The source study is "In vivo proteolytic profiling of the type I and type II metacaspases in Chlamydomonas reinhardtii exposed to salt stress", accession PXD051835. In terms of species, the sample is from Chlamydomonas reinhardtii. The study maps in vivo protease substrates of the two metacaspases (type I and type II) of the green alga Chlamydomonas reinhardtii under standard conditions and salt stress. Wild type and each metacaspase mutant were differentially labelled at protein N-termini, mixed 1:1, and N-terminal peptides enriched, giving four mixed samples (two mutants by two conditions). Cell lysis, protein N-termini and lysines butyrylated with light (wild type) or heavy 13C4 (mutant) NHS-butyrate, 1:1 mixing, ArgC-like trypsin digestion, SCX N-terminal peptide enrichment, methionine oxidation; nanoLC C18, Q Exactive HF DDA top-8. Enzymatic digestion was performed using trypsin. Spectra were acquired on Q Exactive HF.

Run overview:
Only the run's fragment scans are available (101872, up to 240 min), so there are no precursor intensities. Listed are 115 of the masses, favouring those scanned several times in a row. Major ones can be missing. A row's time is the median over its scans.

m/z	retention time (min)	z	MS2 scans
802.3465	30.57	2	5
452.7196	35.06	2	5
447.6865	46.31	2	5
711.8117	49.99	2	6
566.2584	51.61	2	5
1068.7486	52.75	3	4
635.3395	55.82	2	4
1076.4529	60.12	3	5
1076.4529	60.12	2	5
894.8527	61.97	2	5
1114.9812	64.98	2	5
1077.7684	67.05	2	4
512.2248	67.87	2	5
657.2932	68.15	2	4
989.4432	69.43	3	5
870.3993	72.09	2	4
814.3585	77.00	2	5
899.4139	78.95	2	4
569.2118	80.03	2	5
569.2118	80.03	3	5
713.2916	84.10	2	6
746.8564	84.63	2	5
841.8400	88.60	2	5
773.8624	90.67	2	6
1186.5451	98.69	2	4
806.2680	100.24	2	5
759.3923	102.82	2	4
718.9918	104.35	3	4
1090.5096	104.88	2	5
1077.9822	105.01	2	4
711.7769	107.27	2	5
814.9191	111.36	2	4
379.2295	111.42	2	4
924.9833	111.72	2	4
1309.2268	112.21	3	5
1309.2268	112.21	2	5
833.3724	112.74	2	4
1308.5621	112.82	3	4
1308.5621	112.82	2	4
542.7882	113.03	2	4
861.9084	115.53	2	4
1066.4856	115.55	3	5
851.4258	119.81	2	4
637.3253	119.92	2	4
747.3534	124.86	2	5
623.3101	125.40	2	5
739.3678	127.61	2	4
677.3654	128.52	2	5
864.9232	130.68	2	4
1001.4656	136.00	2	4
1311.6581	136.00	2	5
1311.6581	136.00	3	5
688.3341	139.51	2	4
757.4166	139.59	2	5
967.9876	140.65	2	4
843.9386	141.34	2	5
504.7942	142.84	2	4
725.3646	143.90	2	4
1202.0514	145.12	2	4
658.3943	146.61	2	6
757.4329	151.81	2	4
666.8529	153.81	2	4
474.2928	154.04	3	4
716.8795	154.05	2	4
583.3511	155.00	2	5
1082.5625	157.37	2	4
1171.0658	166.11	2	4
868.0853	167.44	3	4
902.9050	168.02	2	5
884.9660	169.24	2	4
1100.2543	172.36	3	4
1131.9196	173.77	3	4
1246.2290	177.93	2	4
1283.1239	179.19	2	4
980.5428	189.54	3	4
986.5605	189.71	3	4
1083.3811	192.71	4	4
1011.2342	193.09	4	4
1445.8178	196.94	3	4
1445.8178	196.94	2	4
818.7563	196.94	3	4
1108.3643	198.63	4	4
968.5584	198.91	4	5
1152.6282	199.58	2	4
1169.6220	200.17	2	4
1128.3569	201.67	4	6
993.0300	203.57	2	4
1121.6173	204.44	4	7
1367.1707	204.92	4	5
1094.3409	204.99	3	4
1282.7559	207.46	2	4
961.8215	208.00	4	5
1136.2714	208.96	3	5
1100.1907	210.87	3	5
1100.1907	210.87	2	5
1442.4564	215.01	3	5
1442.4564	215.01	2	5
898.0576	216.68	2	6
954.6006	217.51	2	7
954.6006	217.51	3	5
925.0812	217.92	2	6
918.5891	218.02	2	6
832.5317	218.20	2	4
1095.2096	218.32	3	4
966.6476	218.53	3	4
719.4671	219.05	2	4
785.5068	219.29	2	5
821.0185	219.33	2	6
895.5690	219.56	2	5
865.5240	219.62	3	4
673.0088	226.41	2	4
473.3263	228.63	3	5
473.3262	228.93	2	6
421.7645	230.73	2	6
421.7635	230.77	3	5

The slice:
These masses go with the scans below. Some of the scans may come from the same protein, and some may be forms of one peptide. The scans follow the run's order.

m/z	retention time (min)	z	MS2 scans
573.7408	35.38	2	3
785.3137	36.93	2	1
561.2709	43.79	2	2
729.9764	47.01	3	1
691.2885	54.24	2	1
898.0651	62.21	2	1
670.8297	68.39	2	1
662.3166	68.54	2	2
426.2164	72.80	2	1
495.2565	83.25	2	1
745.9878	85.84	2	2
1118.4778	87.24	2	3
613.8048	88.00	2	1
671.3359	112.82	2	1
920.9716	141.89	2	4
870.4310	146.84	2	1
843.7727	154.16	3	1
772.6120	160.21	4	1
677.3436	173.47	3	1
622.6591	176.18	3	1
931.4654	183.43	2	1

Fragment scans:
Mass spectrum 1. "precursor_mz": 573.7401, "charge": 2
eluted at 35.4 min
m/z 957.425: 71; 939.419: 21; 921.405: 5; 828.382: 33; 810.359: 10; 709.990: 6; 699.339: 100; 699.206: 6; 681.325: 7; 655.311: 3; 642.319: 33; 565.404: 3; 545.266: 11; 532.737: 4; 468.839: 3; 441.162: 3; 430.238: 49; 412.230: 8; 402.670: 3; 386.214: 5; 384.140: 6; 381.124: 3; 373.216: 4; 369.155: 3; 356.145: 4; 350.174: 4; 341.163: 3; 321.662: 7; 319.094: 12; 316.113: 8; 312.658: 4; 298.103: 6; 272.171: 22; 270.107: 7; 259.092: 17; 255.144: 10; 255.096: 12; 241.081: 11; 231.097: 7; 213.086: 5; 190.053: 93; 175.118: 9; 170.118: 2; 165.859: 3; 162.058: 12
Rank 1: [Acetyl]-M[Oxidation]EEGPDGTPR
Probability: 0.99
Competing matches: nothing close
Source protein: Uncharacterized protein (CHLRE_03g180151v5, A8IDF2)
Fragment annotation:
699.339	y7
190.053	b1
957.425	y9
430.238	y4
642.319	y6
828.382	y8
272.171	y2
939.419	y9-H2O
259.092	internal EE
319.094	b2
162.058	a1
255.096	b2-CH4SO
241.081	internal EE-H2O
545.266	y5
255.144	y2-NH3
175.118	y1
412.230	y4-H2O
316.113	internal EEG
681.325	y7-H2O
321.662	y6^2
270.107	internal GPD
231.097	internal EE-CO
298.103	internal EEG-H2O
384.140	b3-CH4SO
213.086	internal PD
373.216	y3
350.174	y7^2
312.658	y6-H2O^2
441.162	b4-CH4SO

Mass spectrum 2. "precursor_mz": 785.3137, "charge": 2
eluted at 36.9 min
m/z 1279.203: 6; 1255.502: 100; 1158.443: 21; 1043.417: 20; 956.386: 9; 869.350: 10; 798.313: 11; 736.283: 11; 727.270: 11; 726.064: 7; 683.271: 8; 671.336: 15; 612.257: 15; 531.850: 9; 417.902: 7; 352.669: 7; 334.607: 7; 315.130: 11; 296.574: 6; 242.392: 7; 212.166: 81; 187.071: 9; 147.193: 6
Rank 1: ADQPDSSAADATAGPSS plus a sodium ion in place of a proton (+21.982 Da), site not determined
Probability: 0.40
Competing matches: anything else (0.60)
Source protein: Uncharacterized protein (CHLRE_12g510034v5, A0A2K3D2L9), if the peptide is right
Fragment annotation:
1255.502	y14
1158.443	y13
1043.417	y12
798.313	y9
315.130	b3
727.270	y8
869.350	y10
187.071	b2
956.386	y11
683.271	b7-H2O

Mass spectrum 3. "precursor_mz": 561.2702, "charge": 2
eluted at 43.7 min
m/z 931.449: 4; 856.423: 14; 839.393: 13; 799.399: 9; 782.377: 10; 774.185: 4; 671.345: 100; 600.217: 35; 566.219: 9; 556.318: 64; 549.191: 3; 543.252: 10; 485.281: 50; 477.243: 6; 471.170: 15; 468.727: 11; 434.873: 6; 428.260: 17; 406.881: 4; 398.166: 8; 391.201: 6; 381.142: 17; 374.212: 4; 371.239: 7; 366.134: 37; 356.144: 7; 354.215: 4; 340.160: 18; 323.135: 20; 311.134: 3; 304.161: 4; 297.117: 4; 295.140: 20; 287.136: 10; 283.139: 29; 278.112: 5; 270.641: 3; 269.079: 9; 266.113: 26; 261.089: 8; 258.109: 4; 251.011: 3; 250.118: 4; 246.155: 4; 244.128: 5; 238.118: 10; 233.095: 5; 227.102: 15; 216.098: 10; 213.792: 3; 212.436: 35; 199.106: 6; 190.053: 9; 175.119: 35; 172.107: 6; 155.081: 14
Rank 1: [Gln->pyro-Glu]-QGPGQDAGGPVR
Probability: 0.99
Competing matches: nothing close
Source protein: FAST kinase leucine-rich domain-containing protein (CHLRE_06g272450v5, A0A2K3DNH6)
Fragment annotation:
671.345	y7
556.318	y6
485.281	y5
175.119	y1
283.139	internal PGQ
266.113	b3
323.135	b4
295.140	a4
340.160	internal GPGQ
428.260	y4
856.423	y9
155.081	internal GP
839.393	y9-NH3
468.727	y10-NH3^2
782.377	y8-NH3
238.118	a3
566.219	b6
799.399	y8
398.166	internal PGQD
371.239	y3
391.201	y8-H2O^2
477.243	y10^2
354.215	y3-NH3
549.191	b6-NH3

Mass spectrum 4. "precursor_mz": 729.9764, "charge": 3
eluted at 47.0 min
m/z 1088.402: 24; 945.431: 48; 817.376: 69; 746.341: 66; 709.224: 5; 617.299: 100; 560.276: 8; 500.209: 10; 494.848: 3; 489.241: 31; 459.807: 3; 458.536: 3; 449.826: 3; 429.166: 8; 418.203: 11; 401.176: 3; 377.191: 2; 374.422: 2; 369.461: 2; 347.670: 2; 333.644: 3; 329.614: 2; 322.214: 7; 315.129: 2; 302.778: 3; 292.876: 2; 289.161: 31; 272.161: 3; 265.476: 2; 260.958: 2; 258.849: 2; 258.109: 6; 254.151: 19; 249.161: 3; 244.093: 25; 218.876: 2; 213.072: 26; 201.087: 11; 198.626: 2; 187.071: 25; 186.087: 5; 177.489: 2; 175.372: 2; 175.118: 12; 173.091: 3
Rank 1: GGADGAAN[Deamidated]GAADGAGEGAAEGAAEGGR
Probability: 0.80
Competing matches: GGADGAANGAADGAGEGAAEGAAEGGR isolated at M+1 (0.10)
A deamidated peptide is hard to tell from a heavier isotope of the unmodified one.
Source protein: DNA/RNA-binding protein Alba-like domain-containing protein (CHLRE_09g409500v5, A0A2K3DFH7)
Fragment annotation for the leading candidate:
617.299	y7
817.376	y9
746.341	y8
945.431	y11
289.161	y3
489.241	y5
244.093	internal GAD
187.071	internal AD
175.118	y1
201.087	internal AE
418.203	y4
500.209	b7
560.276	y6
258.109	internal AAN[Deamidated]
186.087	b3
401.176	y4-NH3
173.091	internal AE-CO
315.129	internal ADGA

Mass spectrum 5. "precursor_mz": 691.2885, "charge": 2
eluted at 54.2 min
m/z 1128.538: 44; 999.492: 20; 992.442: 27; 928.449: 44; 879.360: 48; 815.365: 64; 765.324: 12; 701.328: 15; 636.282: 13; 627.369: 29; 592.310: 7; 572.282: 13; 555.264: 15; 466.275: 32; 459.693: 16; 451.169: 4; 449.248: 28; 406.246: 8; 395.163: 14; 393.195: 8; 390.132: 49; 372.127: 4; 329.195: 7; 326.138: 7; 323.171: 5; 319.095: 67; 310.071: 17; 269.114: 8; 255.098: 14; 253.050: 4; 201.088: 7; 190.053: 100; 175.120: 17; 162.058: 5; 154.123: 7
Rank 1: [Acetyl]-M[Oxidation]EALNENEAM[Oxidation]R
Probability: 0.99
Competing matches: nothing close
Source protein: Fungal lipase-type domain-containing protein (CHLRE_14g622800v5, A0A2K3CY29)
Fragment annotation:
190.053	b1
319.095	b2
815.365	y7-CH4SO
390.132	b3
879.360	y7
928.449	y8-CH4SO
992.442	y8
175.120	y1
255.098	b2-CH4SO
636.282	y5
572.282	y5-CH4SO
765.324	y6
393.195	y3
201.088	internal EA
329.195	y3-CH4SO
162.058	a1
372.127	b3-H2O

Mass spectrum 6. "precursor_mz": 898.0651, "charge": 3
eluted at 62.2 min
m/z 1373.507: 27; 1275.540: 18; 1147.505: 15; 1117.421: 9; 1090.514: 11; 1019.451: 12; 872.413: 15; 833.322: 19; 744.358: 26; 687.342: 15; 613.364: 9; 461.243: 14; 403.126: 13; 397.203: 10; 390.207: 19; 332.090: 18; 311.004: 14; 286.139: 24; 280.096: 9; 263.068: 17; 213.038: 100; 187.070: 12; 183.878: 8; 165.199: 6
Rank 1: DAVAGSGATDAEAGTAAGAGAM[Oxidation]QGPEAGTGR isolated at M+1
Probability: 0.90
Competing matches: nothing close
Source protein: FAST kinase leucine-rich domain-containing protein (CHLRE_06g272450v5, A0A2K3DNH6)
Fragment annotation:
744.358	y8
286.139	b3
390.207	y4
687.342	y7
872.413	y9
1147.505	y12
461.243	y5
1019.451	y10
187.070	b2

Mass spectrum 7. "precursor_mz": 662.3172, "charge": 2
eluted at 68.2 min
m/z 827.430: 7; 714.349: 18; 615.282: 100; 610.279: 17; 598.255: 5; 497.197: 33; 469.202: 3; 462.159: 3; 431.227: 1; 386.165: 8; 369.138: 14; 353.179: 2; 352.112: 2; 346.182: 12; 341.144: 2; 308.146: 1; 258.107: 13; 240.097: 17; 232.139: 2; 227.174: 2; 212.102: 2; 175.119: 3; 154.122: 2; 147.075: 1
Rank 1: [Gln->pyro-Glu]-QQEQLVPGDNGR
Probability: 0.99
Competing matches: nothing close
Source protein: NADH:ubiquinone reductase (non-electrogenic) (CHLRE_05g232200v5, A0A2K3DS00)
Fragment annotation:
615.282	y6
497.197	b4
714.349	y7
240.097	b2
610.279	b5
369.138	b3
258.107	internal QE
346.182	y3
386.165	internal QEQ
827.430	y8
598.255	y6-NH3
175.119	y1
469.202	a4
352.112	b3-NH3
212.102	a2
341.144	a3
232.139	y2
308.146	y6^2

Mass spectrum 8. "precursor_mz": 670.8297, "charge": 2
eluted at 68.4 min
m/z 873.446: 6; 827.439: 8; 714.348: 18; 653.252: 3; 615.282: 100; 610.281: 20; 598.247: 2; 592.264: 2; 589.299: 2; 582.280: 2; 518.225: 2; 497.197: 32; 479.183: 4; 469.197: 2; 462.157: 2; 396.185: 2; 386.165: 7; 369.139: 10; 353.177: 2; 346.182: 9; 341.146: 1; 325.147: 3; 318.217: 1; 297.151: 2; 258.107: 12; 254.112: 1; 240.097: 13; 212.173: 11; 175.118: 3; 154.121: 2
Compared with scan 7, this peptide measures about 17.03 Da heavier. The peaks in common include scan 7's y1, y3, y6, y7 and y8. Shifted by that mass: scan 7's b3 to 386.165.
Rank 1: QQEQLVPGDNGR
Probability: 0.99
Competing matches: nothing close
Source protein: NADH:ubiquinone reductase (non-electrogenic) (CHLRE_05g232200v5, A0A2K3DS00)
Fragment annotation:
615.282	y6
497.197	b4-NH3
610.281	b5-NH3
714.348	y7
240.097	b2-NH3
258.107	internal QE
369.139	b3-NH3
346.182	y3
827.439	y8
386.165	b3
175.118	y1
518.225	y5

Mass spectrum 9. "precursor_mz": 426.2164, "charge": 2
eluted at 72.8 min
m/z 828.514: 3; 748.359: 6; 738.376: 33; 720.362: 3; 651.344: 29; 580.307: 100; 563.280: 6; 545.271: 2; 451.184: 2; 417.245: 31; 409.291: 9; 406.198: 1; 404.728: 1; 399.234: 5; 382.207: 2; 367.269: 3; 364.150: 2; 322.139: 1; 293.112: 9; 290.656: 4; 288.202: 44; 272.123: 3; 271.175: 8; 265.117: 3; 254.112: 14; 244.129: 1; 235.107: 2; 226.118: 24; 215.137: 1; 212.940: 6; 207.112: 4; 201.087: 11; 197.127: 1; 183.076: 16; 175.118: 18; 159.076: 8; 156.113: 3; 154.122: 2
Rank 1: [Acetyl]-ASAYEIR
Probability: 0.99
Competing matches: nothing close
Source protein: CR019 protein (CHLRE_03g170450v5, Q84X78)
Fragment annotation:
580.307	y4
288.202	y2
738.376	y6
417.245	y3
651.344	y5
175.118	y1
183.076	b2-H2O
254.112	b3-H2O
201.087	b2
293.112	internal YE
271.175	y2-NH3
159.076	internal SA
563.280	y4-NH3
399.234	y3-H2O
207.112	internal AY-CO
290.656	y4^2
272.123	b3
720.362	y6-H2O
265.117	internal YE-CO
235.107	internal AY
451.184	internal SAYE
364.150	internal AYE
322.139	internal SAY
244.129	a3
406.198	internal YEI

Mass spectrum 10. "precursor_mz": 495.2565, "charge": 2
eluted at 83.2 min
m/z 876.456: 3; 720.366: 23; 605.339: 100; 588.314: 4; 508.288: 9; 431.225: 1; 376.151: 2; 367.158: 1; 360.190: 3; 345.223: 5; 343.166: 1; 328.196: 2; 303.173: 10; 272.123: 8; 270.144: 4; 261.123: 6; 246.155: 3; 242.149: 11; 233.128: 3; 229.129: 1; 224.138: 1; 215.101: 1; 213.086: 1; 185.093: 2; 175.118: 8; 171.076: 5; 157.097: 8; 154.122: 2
Rank 1: [Acetyl]-AGVDPYVAR
Probability: 0.99
Competing matches: nothing close
Source protein: EF-hand domain-containing protein (CHLRE_03g200000v5, A8IXR2)
Fragment annotation:
605.339	y5
720.366	y6
242.149	a3
303.173	y5^2
508.288	y4
272.123	internal GVD
175.118	y1
157.097	internal GV
261.123	internal PY
171.076	b2
345.223	y3
270.144	b3
588.314	y5-NH3
233.128	internal PY-CO
876.456	y8
360.190	internal PYV
246.155	y2
376.151	internal DPY
185.093	internal DP-CO
328.196	y3-NH3
215.101	internal VD
229.129	y2-NH3
431.225	internal PYVA
367.158	b4-H2O
213.086	internal DP

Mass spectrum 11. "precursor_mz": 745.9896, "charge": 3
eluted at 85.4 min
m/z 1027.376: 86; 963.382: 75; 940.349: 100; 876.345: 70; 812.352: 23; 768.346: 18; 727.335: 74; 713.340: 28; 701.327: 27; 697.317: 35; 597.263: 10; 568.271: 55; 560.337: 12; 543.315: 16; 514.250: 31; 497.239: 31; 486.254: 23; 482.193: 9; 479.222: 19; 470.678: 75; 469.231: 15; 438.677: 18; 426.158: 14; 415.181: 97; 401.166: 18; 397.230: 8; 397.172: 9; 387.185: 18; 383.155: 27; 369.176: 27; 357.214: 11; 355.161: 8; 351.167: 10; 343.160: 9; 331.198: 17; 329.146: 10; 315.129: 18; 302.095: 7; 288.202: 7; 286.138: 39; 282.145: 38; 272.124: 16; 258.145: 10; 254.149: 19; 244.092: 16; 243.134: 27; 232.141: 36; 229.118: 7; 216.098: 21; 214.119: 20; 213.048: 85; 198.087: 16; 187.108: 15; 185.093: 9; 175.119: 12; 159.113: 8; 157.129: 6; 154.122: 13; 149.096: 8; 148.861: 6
Rank 1: [Gln->pyro-Glu]-QAVSQAEAGADVVSPSDM[Oxidation]M[Oxidation]DGR
Probability: 0.90
Competing matches: nothing close
Source protein: Delta-aminolevulinic acid dehydratase, chloroplastic (HEMB, Q42682)
Fragment annotation:
940.349	y8
1027.376	y9
963.382	y9-CH4SO
470.678	y8^2
876.345	y8-CH4SO
568.271	b6
286.138	internal ADV
282.145	b3
232.141	y2
697.317	b7
497.239	b5
369.176	b4
479.222	b5-H2O
254.149	a3
315.129	internal AGAD
438.677	y8-CH4SO^2
768.346	b8
272.124	internal AEA
244.092	internal GAD
175.119	y1
258.145	internal AVS
351.167	b4-H2O
329.146	internal QAE
343.160	internal GADV

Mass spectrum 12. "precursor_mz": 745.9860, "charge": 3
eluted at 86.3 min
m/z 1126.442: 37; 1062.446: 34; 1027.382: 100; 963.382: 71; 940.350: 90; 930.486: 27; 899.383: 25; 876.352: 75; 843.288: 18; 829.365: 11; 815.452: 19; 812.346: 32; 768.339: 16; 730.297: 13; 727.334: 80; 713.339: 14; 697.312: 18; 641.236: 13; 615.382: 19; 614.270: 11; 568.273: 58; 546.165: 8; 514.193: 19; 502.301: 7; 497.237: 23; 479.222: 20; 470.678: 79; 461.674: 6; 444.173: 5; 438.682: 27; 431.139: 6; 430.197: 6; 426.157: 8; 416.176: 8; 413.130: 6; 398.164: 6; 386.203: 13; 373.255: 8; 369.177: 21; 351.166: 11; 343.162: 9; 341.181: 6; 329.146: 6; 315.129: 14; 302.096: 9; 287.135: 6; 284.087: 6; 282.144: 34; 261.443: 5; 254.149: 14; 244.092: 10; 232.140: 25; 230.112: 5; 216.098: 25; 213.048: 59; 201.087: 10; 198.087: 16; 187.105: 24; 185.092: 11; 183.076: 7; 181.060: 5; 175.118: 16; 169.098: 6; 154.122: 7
Same precursor as scan 11. Recurring here: that scan's b6, b7, b8, y1, y2, y8, y8^2 and y9.
Rank 1: [Gln->pyro-Glu]-QAVSQAEAGADVVSPSDM[Oxidation]M[Oxidation]DGR
Probability: 0.99
Competing matches: nothing close
Source protein: Delta-aminolevulinic acid dehydratase, chloroplastic (HEMB, Q42682)
Fragment annotation:
1027.382	y9
940.350	y8
470.678	y8^2
876.352	y8-CH4SO
963.382	y9-CH4SO
568.273	b6
1126.442	y10
1062.446	y10-CH4SO
282.144	b3
216.098	internal SQ
232.140	y2
497.237	b5
369.177	b4
479.222	b5-H2O
514.193	y9^2
697.312	b7
843.288	y7
175.118	y1
198.087	internal SQ-H2O
768.339	b8
254.149	a3
315.129	internal AGAD
386.203	internal AVSQ
641.236	y5
351.166	b4-H2O
185.092	internal SP
244.092	internal GAD
201.087	internal AE
343.162	internal GADV
416.176	internal SQAE
183.076	b2
329.146	internal QAE
287.135	internal SQA
461.674	y8-H2O^2
341.181	a4

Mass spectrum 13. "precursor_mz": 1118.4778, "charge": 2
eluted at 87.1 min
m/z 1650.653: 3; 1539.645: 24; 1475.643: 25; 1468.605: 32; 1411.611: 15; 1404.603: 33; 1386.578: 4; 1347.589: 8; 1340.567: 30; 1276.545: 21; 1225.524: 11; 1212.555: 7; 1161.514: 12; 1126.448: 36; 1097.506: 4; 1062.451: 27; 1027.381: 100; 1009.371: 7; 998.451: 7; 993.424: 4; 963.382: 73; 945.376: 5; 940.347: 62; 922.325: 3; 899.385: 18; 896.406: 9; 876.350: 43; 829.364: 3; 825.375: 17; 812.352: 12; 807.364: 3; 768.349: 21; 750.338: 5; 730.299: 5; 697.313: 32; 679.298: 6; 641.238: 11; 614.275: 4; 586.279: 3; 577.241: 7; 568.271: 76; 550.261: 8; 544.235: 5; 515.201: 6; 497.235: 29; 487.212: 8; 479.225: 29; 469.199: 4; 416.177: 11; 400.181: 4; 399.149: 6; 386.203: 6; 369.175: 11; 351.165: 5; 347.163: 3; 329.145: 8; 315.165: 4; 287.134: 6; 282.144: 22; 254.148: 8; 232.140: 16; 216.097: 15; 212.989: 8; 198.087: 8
Same neutral mass as scan 12, in a different charge state. Recurring here: that scan's b6, b7, b8, y2, y5, y8, y9 and y10.
Rank 1: [Gln->pyro-Glu]-QAVSQAEAGADVVSPSDM[Oxidation]M[Oxidation]DGR
Probability: 0.99
Competing matches: nothing close
Source protein: Delta-aminolevulinic acid dehydratase, chloroplastic (HEMB, Q42682)
Fragment annotation:
1027.381	y9
568.271	b6
963.382	y9-CH4SO
940.347	y8
876.350	y8-CH4SO
1126.448	y10
1404.603	y14-CH4SO
1468.605	y14
697.313	b7
479.225	b5-H2O
497.235	b5
1062.451	y10-CH4SO
1475.643	y15-CH4SO
1539.645	y15
282.144	b3
768.349	b8
1276.545	y12-CH4SO
825.375	b9
232.140	y2
216.097	internal SQ
1161.514	y11-CH4SO
641.238	y5
369.175	b4
416.177	internal SQAE
1225.524	y11
896.406	b10
198.087	internal SQ-H2O
1347.589	y13-CH4SO
254.148	a3
329.145	internal QAE
550.261	b6-H2O
1009.371	y9-H2O
577.241	y5-CH4SO
386.203	internal AVSQ
287.134	internal SQA
679.298	b7-H2O
351.165	b4-H2O
750.338	b8-H2O
315.165	internal VSQ
400.181	internal QAEA
993.424	b11-H2O
922.325	y8-H2O
807.364	b9-H2O
1650.653	y16-H2O
347.163	y3

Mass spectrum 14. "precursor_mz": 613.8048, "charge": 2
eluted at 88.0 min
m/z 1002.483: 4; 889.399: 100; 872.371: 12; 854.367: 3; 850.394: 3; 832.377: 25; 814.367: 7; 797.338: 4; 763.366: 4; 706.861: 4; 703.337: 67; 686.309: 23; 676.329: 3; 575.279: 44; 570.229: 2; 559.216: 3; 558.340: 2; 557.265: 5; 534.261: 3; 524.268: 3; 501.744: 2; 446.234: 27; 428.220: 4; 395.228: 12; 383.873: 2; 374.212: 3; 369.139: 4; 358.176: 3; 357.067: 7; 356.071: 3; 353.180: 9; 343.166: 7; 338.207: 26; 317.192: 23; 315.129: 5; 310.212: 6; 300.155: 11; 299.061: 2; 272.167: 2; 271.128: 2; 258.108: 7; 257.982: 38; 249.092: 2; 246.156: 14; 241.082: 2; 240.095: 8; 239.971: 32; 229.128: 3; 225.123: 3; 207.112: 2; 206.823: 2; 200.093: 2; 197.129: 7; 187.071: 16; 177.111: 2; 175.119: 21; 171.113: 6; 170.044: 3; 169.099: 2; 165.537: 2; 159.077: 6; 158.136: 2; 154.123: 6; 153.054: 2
Rank 1: [Gln->pyro-Glu]-QLLGEQEEAAR
Probability: 0.99
Competing matches: nothing close
Source protein: Polyglutamine-binding protein 1 (CHLRE_12g527600v5, A0A2K3D4K7)
Fragment annotation:
889.399	y8
703.337	y6
575.279	y5
446.234	y4
338.207	b3
832.377	y7
686.309	y6-NH3
317.192	y3
175.119	y1
187.071	internal GE
246.156	y2
872.371	y8-NH3
395.228	b4
300.155	internal LGE
240.095	internal EQ-H2O
197.129	a2
258.108	internal EQ
814.367	y7-H2O
343.166	y6-H2O^2
171.113	internal LG
310.212	a3
159.077	internal GE-CO
557.265	y5-H2O
315.129	internal GEQ
428.220	y4-H2O
1002.483	y9
763.366	b7-H2O
225.123	b2
524.268	b5
229.128	y2-NH3
501.744	y9^2
207.112	b2-H2O

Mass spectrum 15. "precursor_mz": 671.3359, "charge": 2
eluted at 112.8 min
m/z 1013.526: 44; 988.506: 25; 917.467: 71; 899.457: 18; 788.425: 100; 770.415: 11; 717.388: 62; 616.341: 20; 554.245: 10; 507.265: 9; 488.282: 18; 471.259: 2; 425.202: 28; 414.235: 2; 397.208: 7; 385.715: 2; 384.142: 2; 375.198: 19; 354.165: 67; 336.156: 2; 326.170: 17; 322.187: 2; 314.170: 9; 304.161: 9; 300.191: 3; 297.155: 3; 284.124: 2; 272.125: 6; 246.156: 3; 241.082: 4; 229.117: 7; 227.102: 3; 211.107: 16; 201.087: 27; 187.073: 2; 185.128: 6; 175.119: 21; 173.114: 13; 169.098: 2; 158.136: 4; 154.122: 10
Rank 1: [Gln->pyro-Glu]-QELAEATQLAER
Probability: 0.99
Competing matches: nothing close
Source protein: Uncharacterized protein (CHLRE_12g510034v5, A0A2K3D2L9)
Fragment annotation:
788.425	y7
917.467	y8
354.165	b3
717.388	y6
425.202	b4
201.087	internal AE
988.506	y9
175.119	y1
616.341	y5
375.198	y3
899.457	y8-H2O
488.282	y4
326.170	a3
770.415	y7-H2O
554.245	b5
304.161	y2
314.170	internal ELA
397.208	a4
185.128	internal LA
272.125	internal AEA
241.082	b2
414.235	internal ATQL
336.156	b3-H2O
385.715	y7-H2O^2
471.259	y4-NH3

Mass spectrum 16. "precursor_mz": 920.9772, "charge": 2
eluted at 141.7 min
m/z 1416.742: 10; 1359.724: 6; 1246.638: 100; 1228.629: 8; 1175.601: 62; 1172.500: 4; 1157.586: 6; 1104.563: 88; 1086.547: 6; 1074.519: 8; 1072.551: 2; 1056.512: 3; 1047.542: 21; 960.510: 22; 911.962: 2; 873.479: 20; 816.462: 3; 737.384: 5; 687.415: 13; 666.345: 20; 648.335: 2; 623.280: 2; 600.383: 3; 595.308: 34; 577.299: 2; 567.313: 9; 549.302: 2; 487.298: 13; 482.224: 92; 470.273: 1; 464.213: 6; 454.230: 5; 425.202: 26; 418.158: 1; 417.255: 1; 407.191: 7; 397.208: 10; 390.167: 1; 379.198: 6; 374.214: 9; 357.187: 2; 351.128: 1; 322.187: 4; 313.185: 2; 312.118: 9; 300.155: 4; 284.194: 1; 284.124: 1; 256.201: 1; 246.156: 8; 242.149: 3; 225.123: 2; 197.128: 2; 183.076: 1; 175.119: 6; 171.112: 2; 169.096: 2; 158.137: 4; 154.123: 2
Rank 1: [Gln->pyro-Glu]-QAELGIAAGSSGESILQAR
Probability: 0.99
Competing matches: nothing close
Source protein: Uncharacterized protein (CHLRE_07g333150v5, A0A2K3DK07)
Fragment annotation:
1246.638	y13
482.224	b5
1104.563	y11
1175.601	y12
595.308	b6
425.202	b4
960.510	y9
1047.542	y10
666.345	b7
873.479	y8
487.298	y4
687.415	y6
397.208	a4
1416.742	y15
567.313	a6
312.118	b3
374.214	y3
1228.629	y13-H2O
246.156	y2
407.191	b4-H2O
1359.724	y14
175.119	y1
1086.547	y11-H2O
464.213	b5-H2O
1157.586	y12-H2O
454.230	a5
737.384	b8
300.155	internal ELG
816.462	y7
242.149	internal LQ
600.383	y5
313.185	internal LQA
577.299	b6-H2O
911.962	p-H2O^2
648.335	b7-H2O
171.112	internal LG
357.187	y3-NH3
183.076	b2
470.273	y4-NH3
284.124	a3
284.194	internal LGI

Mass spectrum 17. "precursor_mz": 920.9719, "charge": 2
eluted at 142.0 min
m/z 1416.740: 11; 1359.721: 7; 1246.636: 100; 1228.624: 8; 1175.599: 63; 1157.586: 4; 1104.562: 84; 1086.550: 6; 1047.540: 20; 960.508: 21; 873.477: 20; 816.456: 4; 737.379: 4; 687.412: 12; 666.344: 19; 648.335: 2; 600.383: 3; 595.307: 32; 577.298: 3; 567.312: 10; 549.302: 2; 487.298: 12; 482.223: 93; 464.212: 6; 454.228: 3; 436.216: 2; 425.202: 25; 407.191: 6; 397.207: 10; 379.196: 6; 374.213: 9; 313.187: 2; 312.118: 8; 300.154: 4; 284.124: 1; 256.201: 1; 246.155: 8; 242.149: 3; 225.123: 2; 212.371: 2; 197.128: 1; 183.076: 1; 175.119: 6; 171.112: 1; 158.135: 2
Same precursor as scan 16 and at about the same time. The peaks in common include scan 16's y8, y9, y10, y11, y12, y13, y14 and y15.
Rank 1: [Gln->pyro-Glu]-QAELGIAAGSSGESILQAR
Probability: 0.99
Competing matches: nothing close
Source protein: Uncharacterized protein (CHLRE_07g333150v5, A0A2K3DK07)
Fragment annotation:
1246.636	y13
482.223	b5
1104.562	y11
1175.599	y12
595.307	b6
425.202	b4
960.508	y9
1047.540	y10
873.477	y8
666.344	b7
687.412	y6
487.298	y4
1416.740	y15
567.312	a6
397.207	a4
374.213	y3
312.118	b3
246.155	y2
1228.624	y13-H2O
1359.721	y14
1086.550	y11-H2O
407.191	b4-H2O
464.212	b5-H2O
175.119	y1
1157.586	y12-H2O
737.379	b8
816.456	y7
300.154	internal ELG
454.228	a5
600.383	y5
242.149	internal LQ
577.298	b6-H2O
648.335	b7-H2O
313.187	internal LQA
171.112	internal LG
284.124	a3
183.076	b2

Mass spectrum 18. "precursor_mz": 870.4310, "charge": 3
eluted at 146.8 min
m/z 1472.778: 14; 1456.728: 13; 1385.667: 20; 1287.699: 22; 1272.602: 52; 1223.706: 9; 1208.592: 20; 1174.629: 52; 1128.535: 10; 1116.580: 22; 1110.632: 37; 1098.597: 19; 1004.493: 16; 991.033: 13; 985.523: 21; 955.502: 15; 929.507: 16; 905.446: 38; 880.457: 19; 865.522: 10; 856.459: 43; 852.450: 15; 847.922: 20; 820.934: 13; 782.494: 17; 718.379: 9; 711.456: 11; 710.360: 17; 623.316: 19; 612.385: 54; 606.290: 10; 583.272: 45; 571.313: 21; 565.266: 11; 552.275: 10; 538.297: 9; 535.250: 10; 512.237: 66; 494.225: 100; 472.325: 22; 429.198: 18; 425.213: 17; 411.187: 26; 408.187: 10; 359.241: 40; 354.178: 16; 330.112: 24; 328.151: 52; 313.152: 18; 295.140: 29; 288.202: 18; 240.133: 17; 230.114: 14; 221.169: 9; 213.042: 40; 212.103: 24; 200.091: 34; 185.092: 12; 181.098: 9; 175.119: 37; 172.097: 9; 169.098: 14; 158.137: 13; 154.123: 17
Rank 1: AEQTTAPTPAANALGSTM[Oxidation]AVGT[Phospho]IALR
Probability: 0.90
Competing matches: nothing close
Source protein: Uncharacterized protein (CHLRE_02g081250v5, A0A2K3E0L8)
Fragment annotation:
612.385	y6-H3PO4
1174.629	y12-H3PO4
1272.602	y12
856.459	y18-H3PO4^2
359.241	y3
905.446	y18^2
175.119	y1
1287.699	y13-H3PO4
472.325	y4
847.922	y17-H2O^2
1385.667	y13
880.457	y8
288.202	y2
710.360	y6
240.133	internal PAA
425.213	internal PAANA
782.494	y8-H3PO4
1004.493	y20^2
929.507	y9-H3PO4
354.178	internal PAAN
955.502	y20-H3PO4^2
1472.778	y15-H3PO4
991.033	y21-H3PO4^2
1456.728	y14
711.456	y7-H3PO4
1128.535	y10
552.275	internal PTPAAN
538.297	internal PAANAL

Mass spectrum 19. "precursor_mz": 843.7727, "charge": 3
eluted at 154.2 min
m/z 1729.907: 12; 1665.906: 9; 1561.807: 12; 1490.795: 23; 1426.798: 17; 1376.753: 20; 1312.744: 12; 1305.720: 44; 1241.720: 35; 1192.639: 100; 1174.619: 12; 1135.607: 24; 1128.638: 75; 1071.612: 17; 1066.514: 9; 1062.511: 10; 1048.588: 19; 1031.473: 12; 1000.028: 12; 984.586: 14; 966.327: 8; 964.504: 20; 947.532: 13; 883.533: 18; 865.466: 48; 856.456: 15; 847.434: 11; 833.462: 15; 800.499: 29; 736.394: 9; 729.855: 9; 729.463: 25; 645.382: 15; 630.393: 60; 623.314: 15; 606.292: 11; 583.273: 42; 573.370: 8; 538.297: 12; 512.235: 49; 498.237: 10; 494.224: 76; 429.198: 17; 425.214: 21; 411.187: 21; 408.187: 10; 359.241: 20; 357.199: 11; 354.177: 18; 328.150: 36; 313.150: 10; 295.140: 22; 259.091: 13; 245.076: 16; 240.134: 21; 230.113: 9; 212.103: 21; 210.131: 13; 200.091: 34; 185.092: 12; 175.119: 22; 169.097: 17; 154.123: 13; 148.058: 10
Against scan 18, this peptide measures about 79.97 Da lighter. The peaks in common include that scan's y1 and y3. Shifted by that mass: that scan's y6 to 630.393, y8 to 800.499, y12 to 1192.639, y13 to 1305.720, y14 to 1376.753.
Rank 1: AEQTTAPTPAANALGSTM[Oxidation]AVGTIALR
Probability: 0.99
Competing matches: nothing close
Source protein: Uncharacterized protein (CHLRE_02g081250v5, A0A2K3E0L8)
Fragment annotation:
1192.639	y12
1128.638	y12-CH4SO
630.393	y6
865.466	y18^2
1305.720	y13
1241.720	y13-CH4SO
800.499	y8
729.463	y7
1135.607	y11
1490.795	y15
175.119	y1
425.214	internal PAANA
240.134	internal PAA
1376.753	y14
359.241	y3
964.504	y20^2
1048.588	y10
883.533	y9-CH4SO
354.177	internal PAAN
1426.798	y15-CH4SO
1071.612	y11-CH4SO
833.462	y18-CH4SO^2
856.456	y18-H2O^2
984.586	y10-CH4SO
947.532	y9
1000.028	y21^2
1174.619	y12-H2O
538.297	internal PAANAL
1729.907	y18
573.370	y5

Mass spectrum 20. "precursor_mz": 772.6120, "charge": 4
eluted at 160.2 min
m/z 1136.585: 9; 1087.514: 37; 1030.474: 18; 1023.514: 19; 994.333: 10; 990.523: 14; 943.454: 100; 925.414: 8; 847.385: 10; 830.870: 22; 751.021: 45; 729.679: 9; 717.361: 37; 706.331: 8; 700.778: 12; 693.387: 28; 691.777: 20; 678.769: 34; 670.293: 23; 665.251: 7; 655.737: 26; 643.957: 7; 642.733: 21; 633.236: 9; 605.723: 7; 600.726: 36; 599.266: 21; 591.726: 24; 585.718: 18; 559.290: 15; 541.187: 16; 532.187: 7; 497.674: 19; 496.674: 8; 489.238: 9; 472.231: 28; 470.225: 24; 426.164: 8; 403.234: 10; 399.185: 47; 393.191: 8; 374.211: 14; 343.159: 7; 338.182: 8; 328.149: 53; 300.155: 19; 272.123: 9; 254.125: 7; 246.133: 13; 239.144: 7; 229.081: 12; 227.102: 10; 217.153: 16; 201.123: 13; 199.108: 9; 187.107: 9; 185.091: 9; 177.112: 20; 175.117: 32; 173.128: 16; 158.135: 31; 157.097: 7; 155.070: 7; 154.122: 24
Rank 1: [Acetyl]-ADVAAEAVSLELESPSSSSQGSPESAANGAAR
Probability: 0.90
Competing matches: nothing close
Source protein: Uncharacterized protein (CHLRE_12g546300v5, A0A2K3D6H5)
Fragment annotation:
943.454	y10
328.149	b3
399.185	b4
1087.514	y12
717.361	y8
175.117	y1
472.231	y10^2
470.225	b5
670.293	b7
830.870	y18^2
599.266	b6
300.155	a3
1030.474	y11
173.128	internal SL-CO
559.290	y6
374.211	y4
201.123	internal SL
229.081	b2
227.102	internal PE
272.123	internal AAE
185.091	internal SP
199.108	internal PE-CO
187.107	internal VS
343.159	internal AAEA
157.097	internal SP-CO

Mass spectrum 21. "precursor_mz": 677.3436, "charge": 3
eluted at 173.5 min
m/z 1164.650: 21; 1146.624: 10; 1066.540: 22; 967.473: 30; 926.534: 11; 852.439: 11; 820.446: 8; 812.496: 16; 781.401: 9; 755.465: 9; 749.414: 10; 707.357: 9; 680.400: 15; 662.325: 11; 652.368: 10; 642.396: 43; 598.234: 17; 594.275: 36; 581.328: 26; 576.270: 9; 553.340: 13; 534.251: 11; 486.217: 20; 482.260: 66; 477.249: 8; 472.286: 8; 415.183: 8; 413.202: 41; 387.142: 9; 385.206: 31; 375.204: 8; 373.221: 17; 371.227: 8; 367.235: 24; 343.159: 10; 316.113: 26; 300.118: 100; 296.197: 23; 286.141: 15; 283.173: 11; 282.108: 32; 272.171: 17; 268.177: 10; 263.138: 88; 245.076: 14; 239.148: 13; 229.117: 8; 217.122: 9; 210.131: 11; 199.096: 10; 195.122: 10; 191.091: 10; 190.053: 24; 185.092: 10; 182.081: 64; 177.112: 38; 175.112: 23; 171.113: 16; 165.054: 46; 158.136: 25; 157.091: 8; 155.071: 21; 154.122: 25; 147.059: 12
Rank 1: AVDEAPK[Butyryl]ADVVSALPSDLY
Probability: 0.90
Competing matches: nothing close
Source protein: Uncharacterized protein (CHLRE_12g546300v5, A0A2K3D6H5)
Fragment annotation:
182.081	y1
594.275	y5
967.473	b9
1066.540	b10
486.217	b5
171.113	b2
286.141	b3
852.439	b8
576.270	y5-H2O
781.401	b7
707.357	y6
415.183	b4

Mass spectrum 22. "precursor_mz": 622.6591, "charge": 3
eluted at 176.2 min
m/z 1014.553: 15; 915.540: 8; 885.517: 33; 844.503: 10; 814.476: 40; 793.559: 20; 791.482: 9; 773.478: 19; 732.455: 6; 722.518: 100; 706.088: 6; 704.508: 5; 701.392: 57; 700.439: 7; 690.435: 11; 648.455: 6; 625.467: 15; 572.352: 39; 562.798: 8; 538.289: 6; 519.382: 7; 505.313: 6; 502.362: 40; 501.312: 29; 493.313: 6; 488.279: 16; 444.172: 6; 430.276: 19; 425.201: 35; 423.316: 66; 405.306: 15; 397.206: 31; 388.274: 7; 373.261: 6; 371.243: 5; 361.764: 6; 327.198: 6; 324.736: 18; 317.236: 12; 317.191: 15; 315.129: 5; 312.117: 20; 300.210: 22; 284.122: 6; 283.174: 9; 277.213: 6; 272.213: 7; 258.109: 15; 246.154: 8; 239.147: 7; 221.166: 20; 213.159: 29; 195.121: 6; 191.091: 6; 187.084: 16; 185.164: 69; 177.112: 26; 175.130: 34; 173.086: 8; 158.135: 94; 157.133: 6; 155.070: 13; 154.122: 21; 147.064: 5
Rank 1: [Gln->pyro-Glu]-QEALIGEQEALEAALAAR
Probability: 0.99
Competing matches: nothing close
Source protein: GRIP domain-containing protein (CHLRE_02g076100v5, A0A2K3E064)
Fragment annotation:
701.392	y7
814.476	y8
572.352	y6
425.201	b4
885.517	y9
397.206	a4
501.312	y5
312.117	b3
430.276	y4
1014.553	y10
317.191	y3
562.798	y11-H2O^2
246.154	y2
538.289	b5
284.122	a3
444.172	internal GEQE
315.129	internal GEQ

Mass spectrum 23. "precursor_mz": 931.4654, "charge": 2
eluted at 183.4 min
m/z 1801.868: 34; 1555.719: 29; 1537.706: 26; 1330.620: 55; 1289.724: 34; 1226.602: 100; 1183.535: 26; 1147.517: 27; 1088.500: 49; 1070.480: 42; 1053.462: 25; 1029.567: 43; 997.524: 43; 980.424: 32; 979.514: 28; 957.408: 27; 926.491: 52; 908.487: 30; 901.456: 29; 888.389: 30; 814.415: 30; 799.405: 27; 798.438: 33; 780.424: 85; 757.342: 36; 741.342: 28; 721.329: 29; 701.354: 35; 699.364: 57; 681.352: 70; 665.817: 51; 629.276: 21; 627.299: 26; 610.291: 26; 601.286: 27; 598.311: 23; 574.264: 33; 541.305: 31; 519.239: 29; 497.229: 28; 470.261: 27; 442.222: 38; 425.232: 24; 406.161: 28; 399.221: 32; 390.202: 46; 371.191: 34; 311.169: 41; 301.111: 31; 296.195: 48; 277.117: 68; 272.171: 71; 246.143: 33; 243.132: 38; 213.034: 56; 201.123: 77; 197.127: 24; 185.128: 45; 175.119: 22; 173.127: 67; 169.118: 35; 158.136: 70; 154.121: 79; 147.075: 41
Rank 1: not identified

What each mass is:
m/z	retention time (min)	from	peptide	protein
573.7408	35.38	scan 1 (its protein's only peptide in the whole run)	[Acetyl]-M[Oxidation]EEGPDGTPR	Uncharacterized protein (A8IDF2) (rests on one peptide)
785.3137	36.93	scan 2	ADQPDSSAADATAGPSS, carrying a sodium ion in place of a proton (+21.982 Da) at an undetermined site (only a guess)	Uncharacterized protein (A0A2K3D2L9), if the peptide is right
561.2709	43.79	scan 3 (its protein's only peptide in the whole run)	[Gln->pyro-Glu]-QGPGQDAGGPVR	FAST kinase leucine-rich domain-containing protein (A0A2K3DNH6) (rests on one peptide)
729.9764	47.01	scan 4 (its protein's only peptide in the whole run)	GGADGAAN[Deamidated]GAADGAGEGAAEGAAEGGR (uncertain)	DNA/RNA-binding protein Alba-like domain-containing protein (A0A2K3DFH7) (rests on one peptide)
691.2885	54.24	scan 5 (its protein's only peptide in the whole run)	[Acetyl]-M[Oxidation]EALNENEAM[Oxidation]R	Fungal lipase-type domain-containing protein (A0A2K3CY29) (rests on one peptide)
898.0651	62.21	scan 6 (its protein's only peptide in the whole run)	DAVAGSGATDAEAGTAAGAGAM[Oxidation]QGPEAGTGR isolated at M+1	FAST kinase leucine-rich domain-containing protein (A0A2K3DNH6) (rests on one peptide)
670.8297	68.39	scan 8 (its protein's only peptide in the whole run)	QQEQLVPGDNGR	NADH:ubiquinone reductase (non-electrogenic) (A0A2K3DS00) (rests on one peptide)
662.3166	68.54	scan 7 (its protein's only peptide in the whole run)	[Gln->pyro-Glu]-QQEQLVPGDNGR	NADH:ubiquinone reductase (non-electrogenic) (A0A2K3DS00) (rests on one peptide)
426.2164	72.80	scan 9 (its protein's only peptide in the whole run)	[Acetyl]-ASAYEIR	CR019 protein (Q84X78) (rests on one peptide)
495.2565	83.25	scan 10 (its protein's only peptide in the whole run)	[Acetyl]-AGVDPYVAR	EF-hand domain-containing protein (A8IXR2) (rests on one peptide)
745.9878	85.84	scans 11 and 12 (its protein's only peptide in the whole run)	[Gln->pyro-Glu]-QAVSQAEAGADVVSPSDM[Oxidation]M[Oxidation]DGR	HEMB (rests on one peptide)
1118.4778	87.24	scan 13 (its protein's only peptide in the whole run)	[Gln->pyro-Glu]-QAVSQAEAGADVVSPSDM[Oxidation]M[Oxidation]DGR	HEMB (rests on one peptide)
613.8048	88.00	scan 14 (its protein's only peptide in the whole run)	[Gln->pyro-Glu]-QLLGEQEEAAR	Polyglutamine-binding protein 1 (A0A2K3D4K7) (rests on one peptide)
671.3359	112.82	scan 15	[Gln->pyro-Glu]-QELAEATQLAER	Uncharacterized protein (A0A2K3D2L9)
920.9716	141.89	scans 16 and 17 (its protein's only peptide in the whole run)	[Gln->pyro-Glu]-QAELGIAAGSSGESILQAR	Uncharacterized protein (A0A2K3DK07) (rests on one peptide)
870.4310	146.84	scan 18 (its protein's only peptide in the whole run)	AEQTTAPTPAANALGSTM[Oxidation]AVGT[Phospho]IALR	Uncharacterized protein (A0A2K3E0L8) (rests on one peptide)
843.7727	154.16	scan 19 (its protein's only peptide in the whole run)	AEQTTAPTPAANALGSTM[Oxidation]AVGTIALR	Uncharacterized protein (A0A2K3E0L8) (rests on one peptide)
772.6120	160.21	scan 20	[Acetyl]-ADVAAEAVSLELESPSSSSQGSPESAANGAAR	Uncharacterized protein (A0A2K3D6H5)
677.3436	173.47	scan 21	AVDEAPK[Butyryl]ADVVSALPSDLY	Uncharacterized protein (A0A2K3D6H5)
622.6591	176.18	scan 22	[Gln->pyro-Glu]-QEALIGEQEALEAALAAR	GRIP domain-containing protein (A0A2K3E064)
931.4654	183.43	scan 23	unlabelled	-

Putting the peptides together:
- Scans 3 and 6: 2 peptides of FAST kinase leucine-rich domain-containing protein (CHLRE_06g272450v5, A0A2K3DNH6). These scans cover residues 540-570 and 957-968 of its 1330 residues.
- Scans 20 and 21: 2 peptides of Uncharacterized protein (CHLRE_12g546300v5, A0A2K3D6H5). These scans cover residues 2-33 and 507-525 of its 525 residues.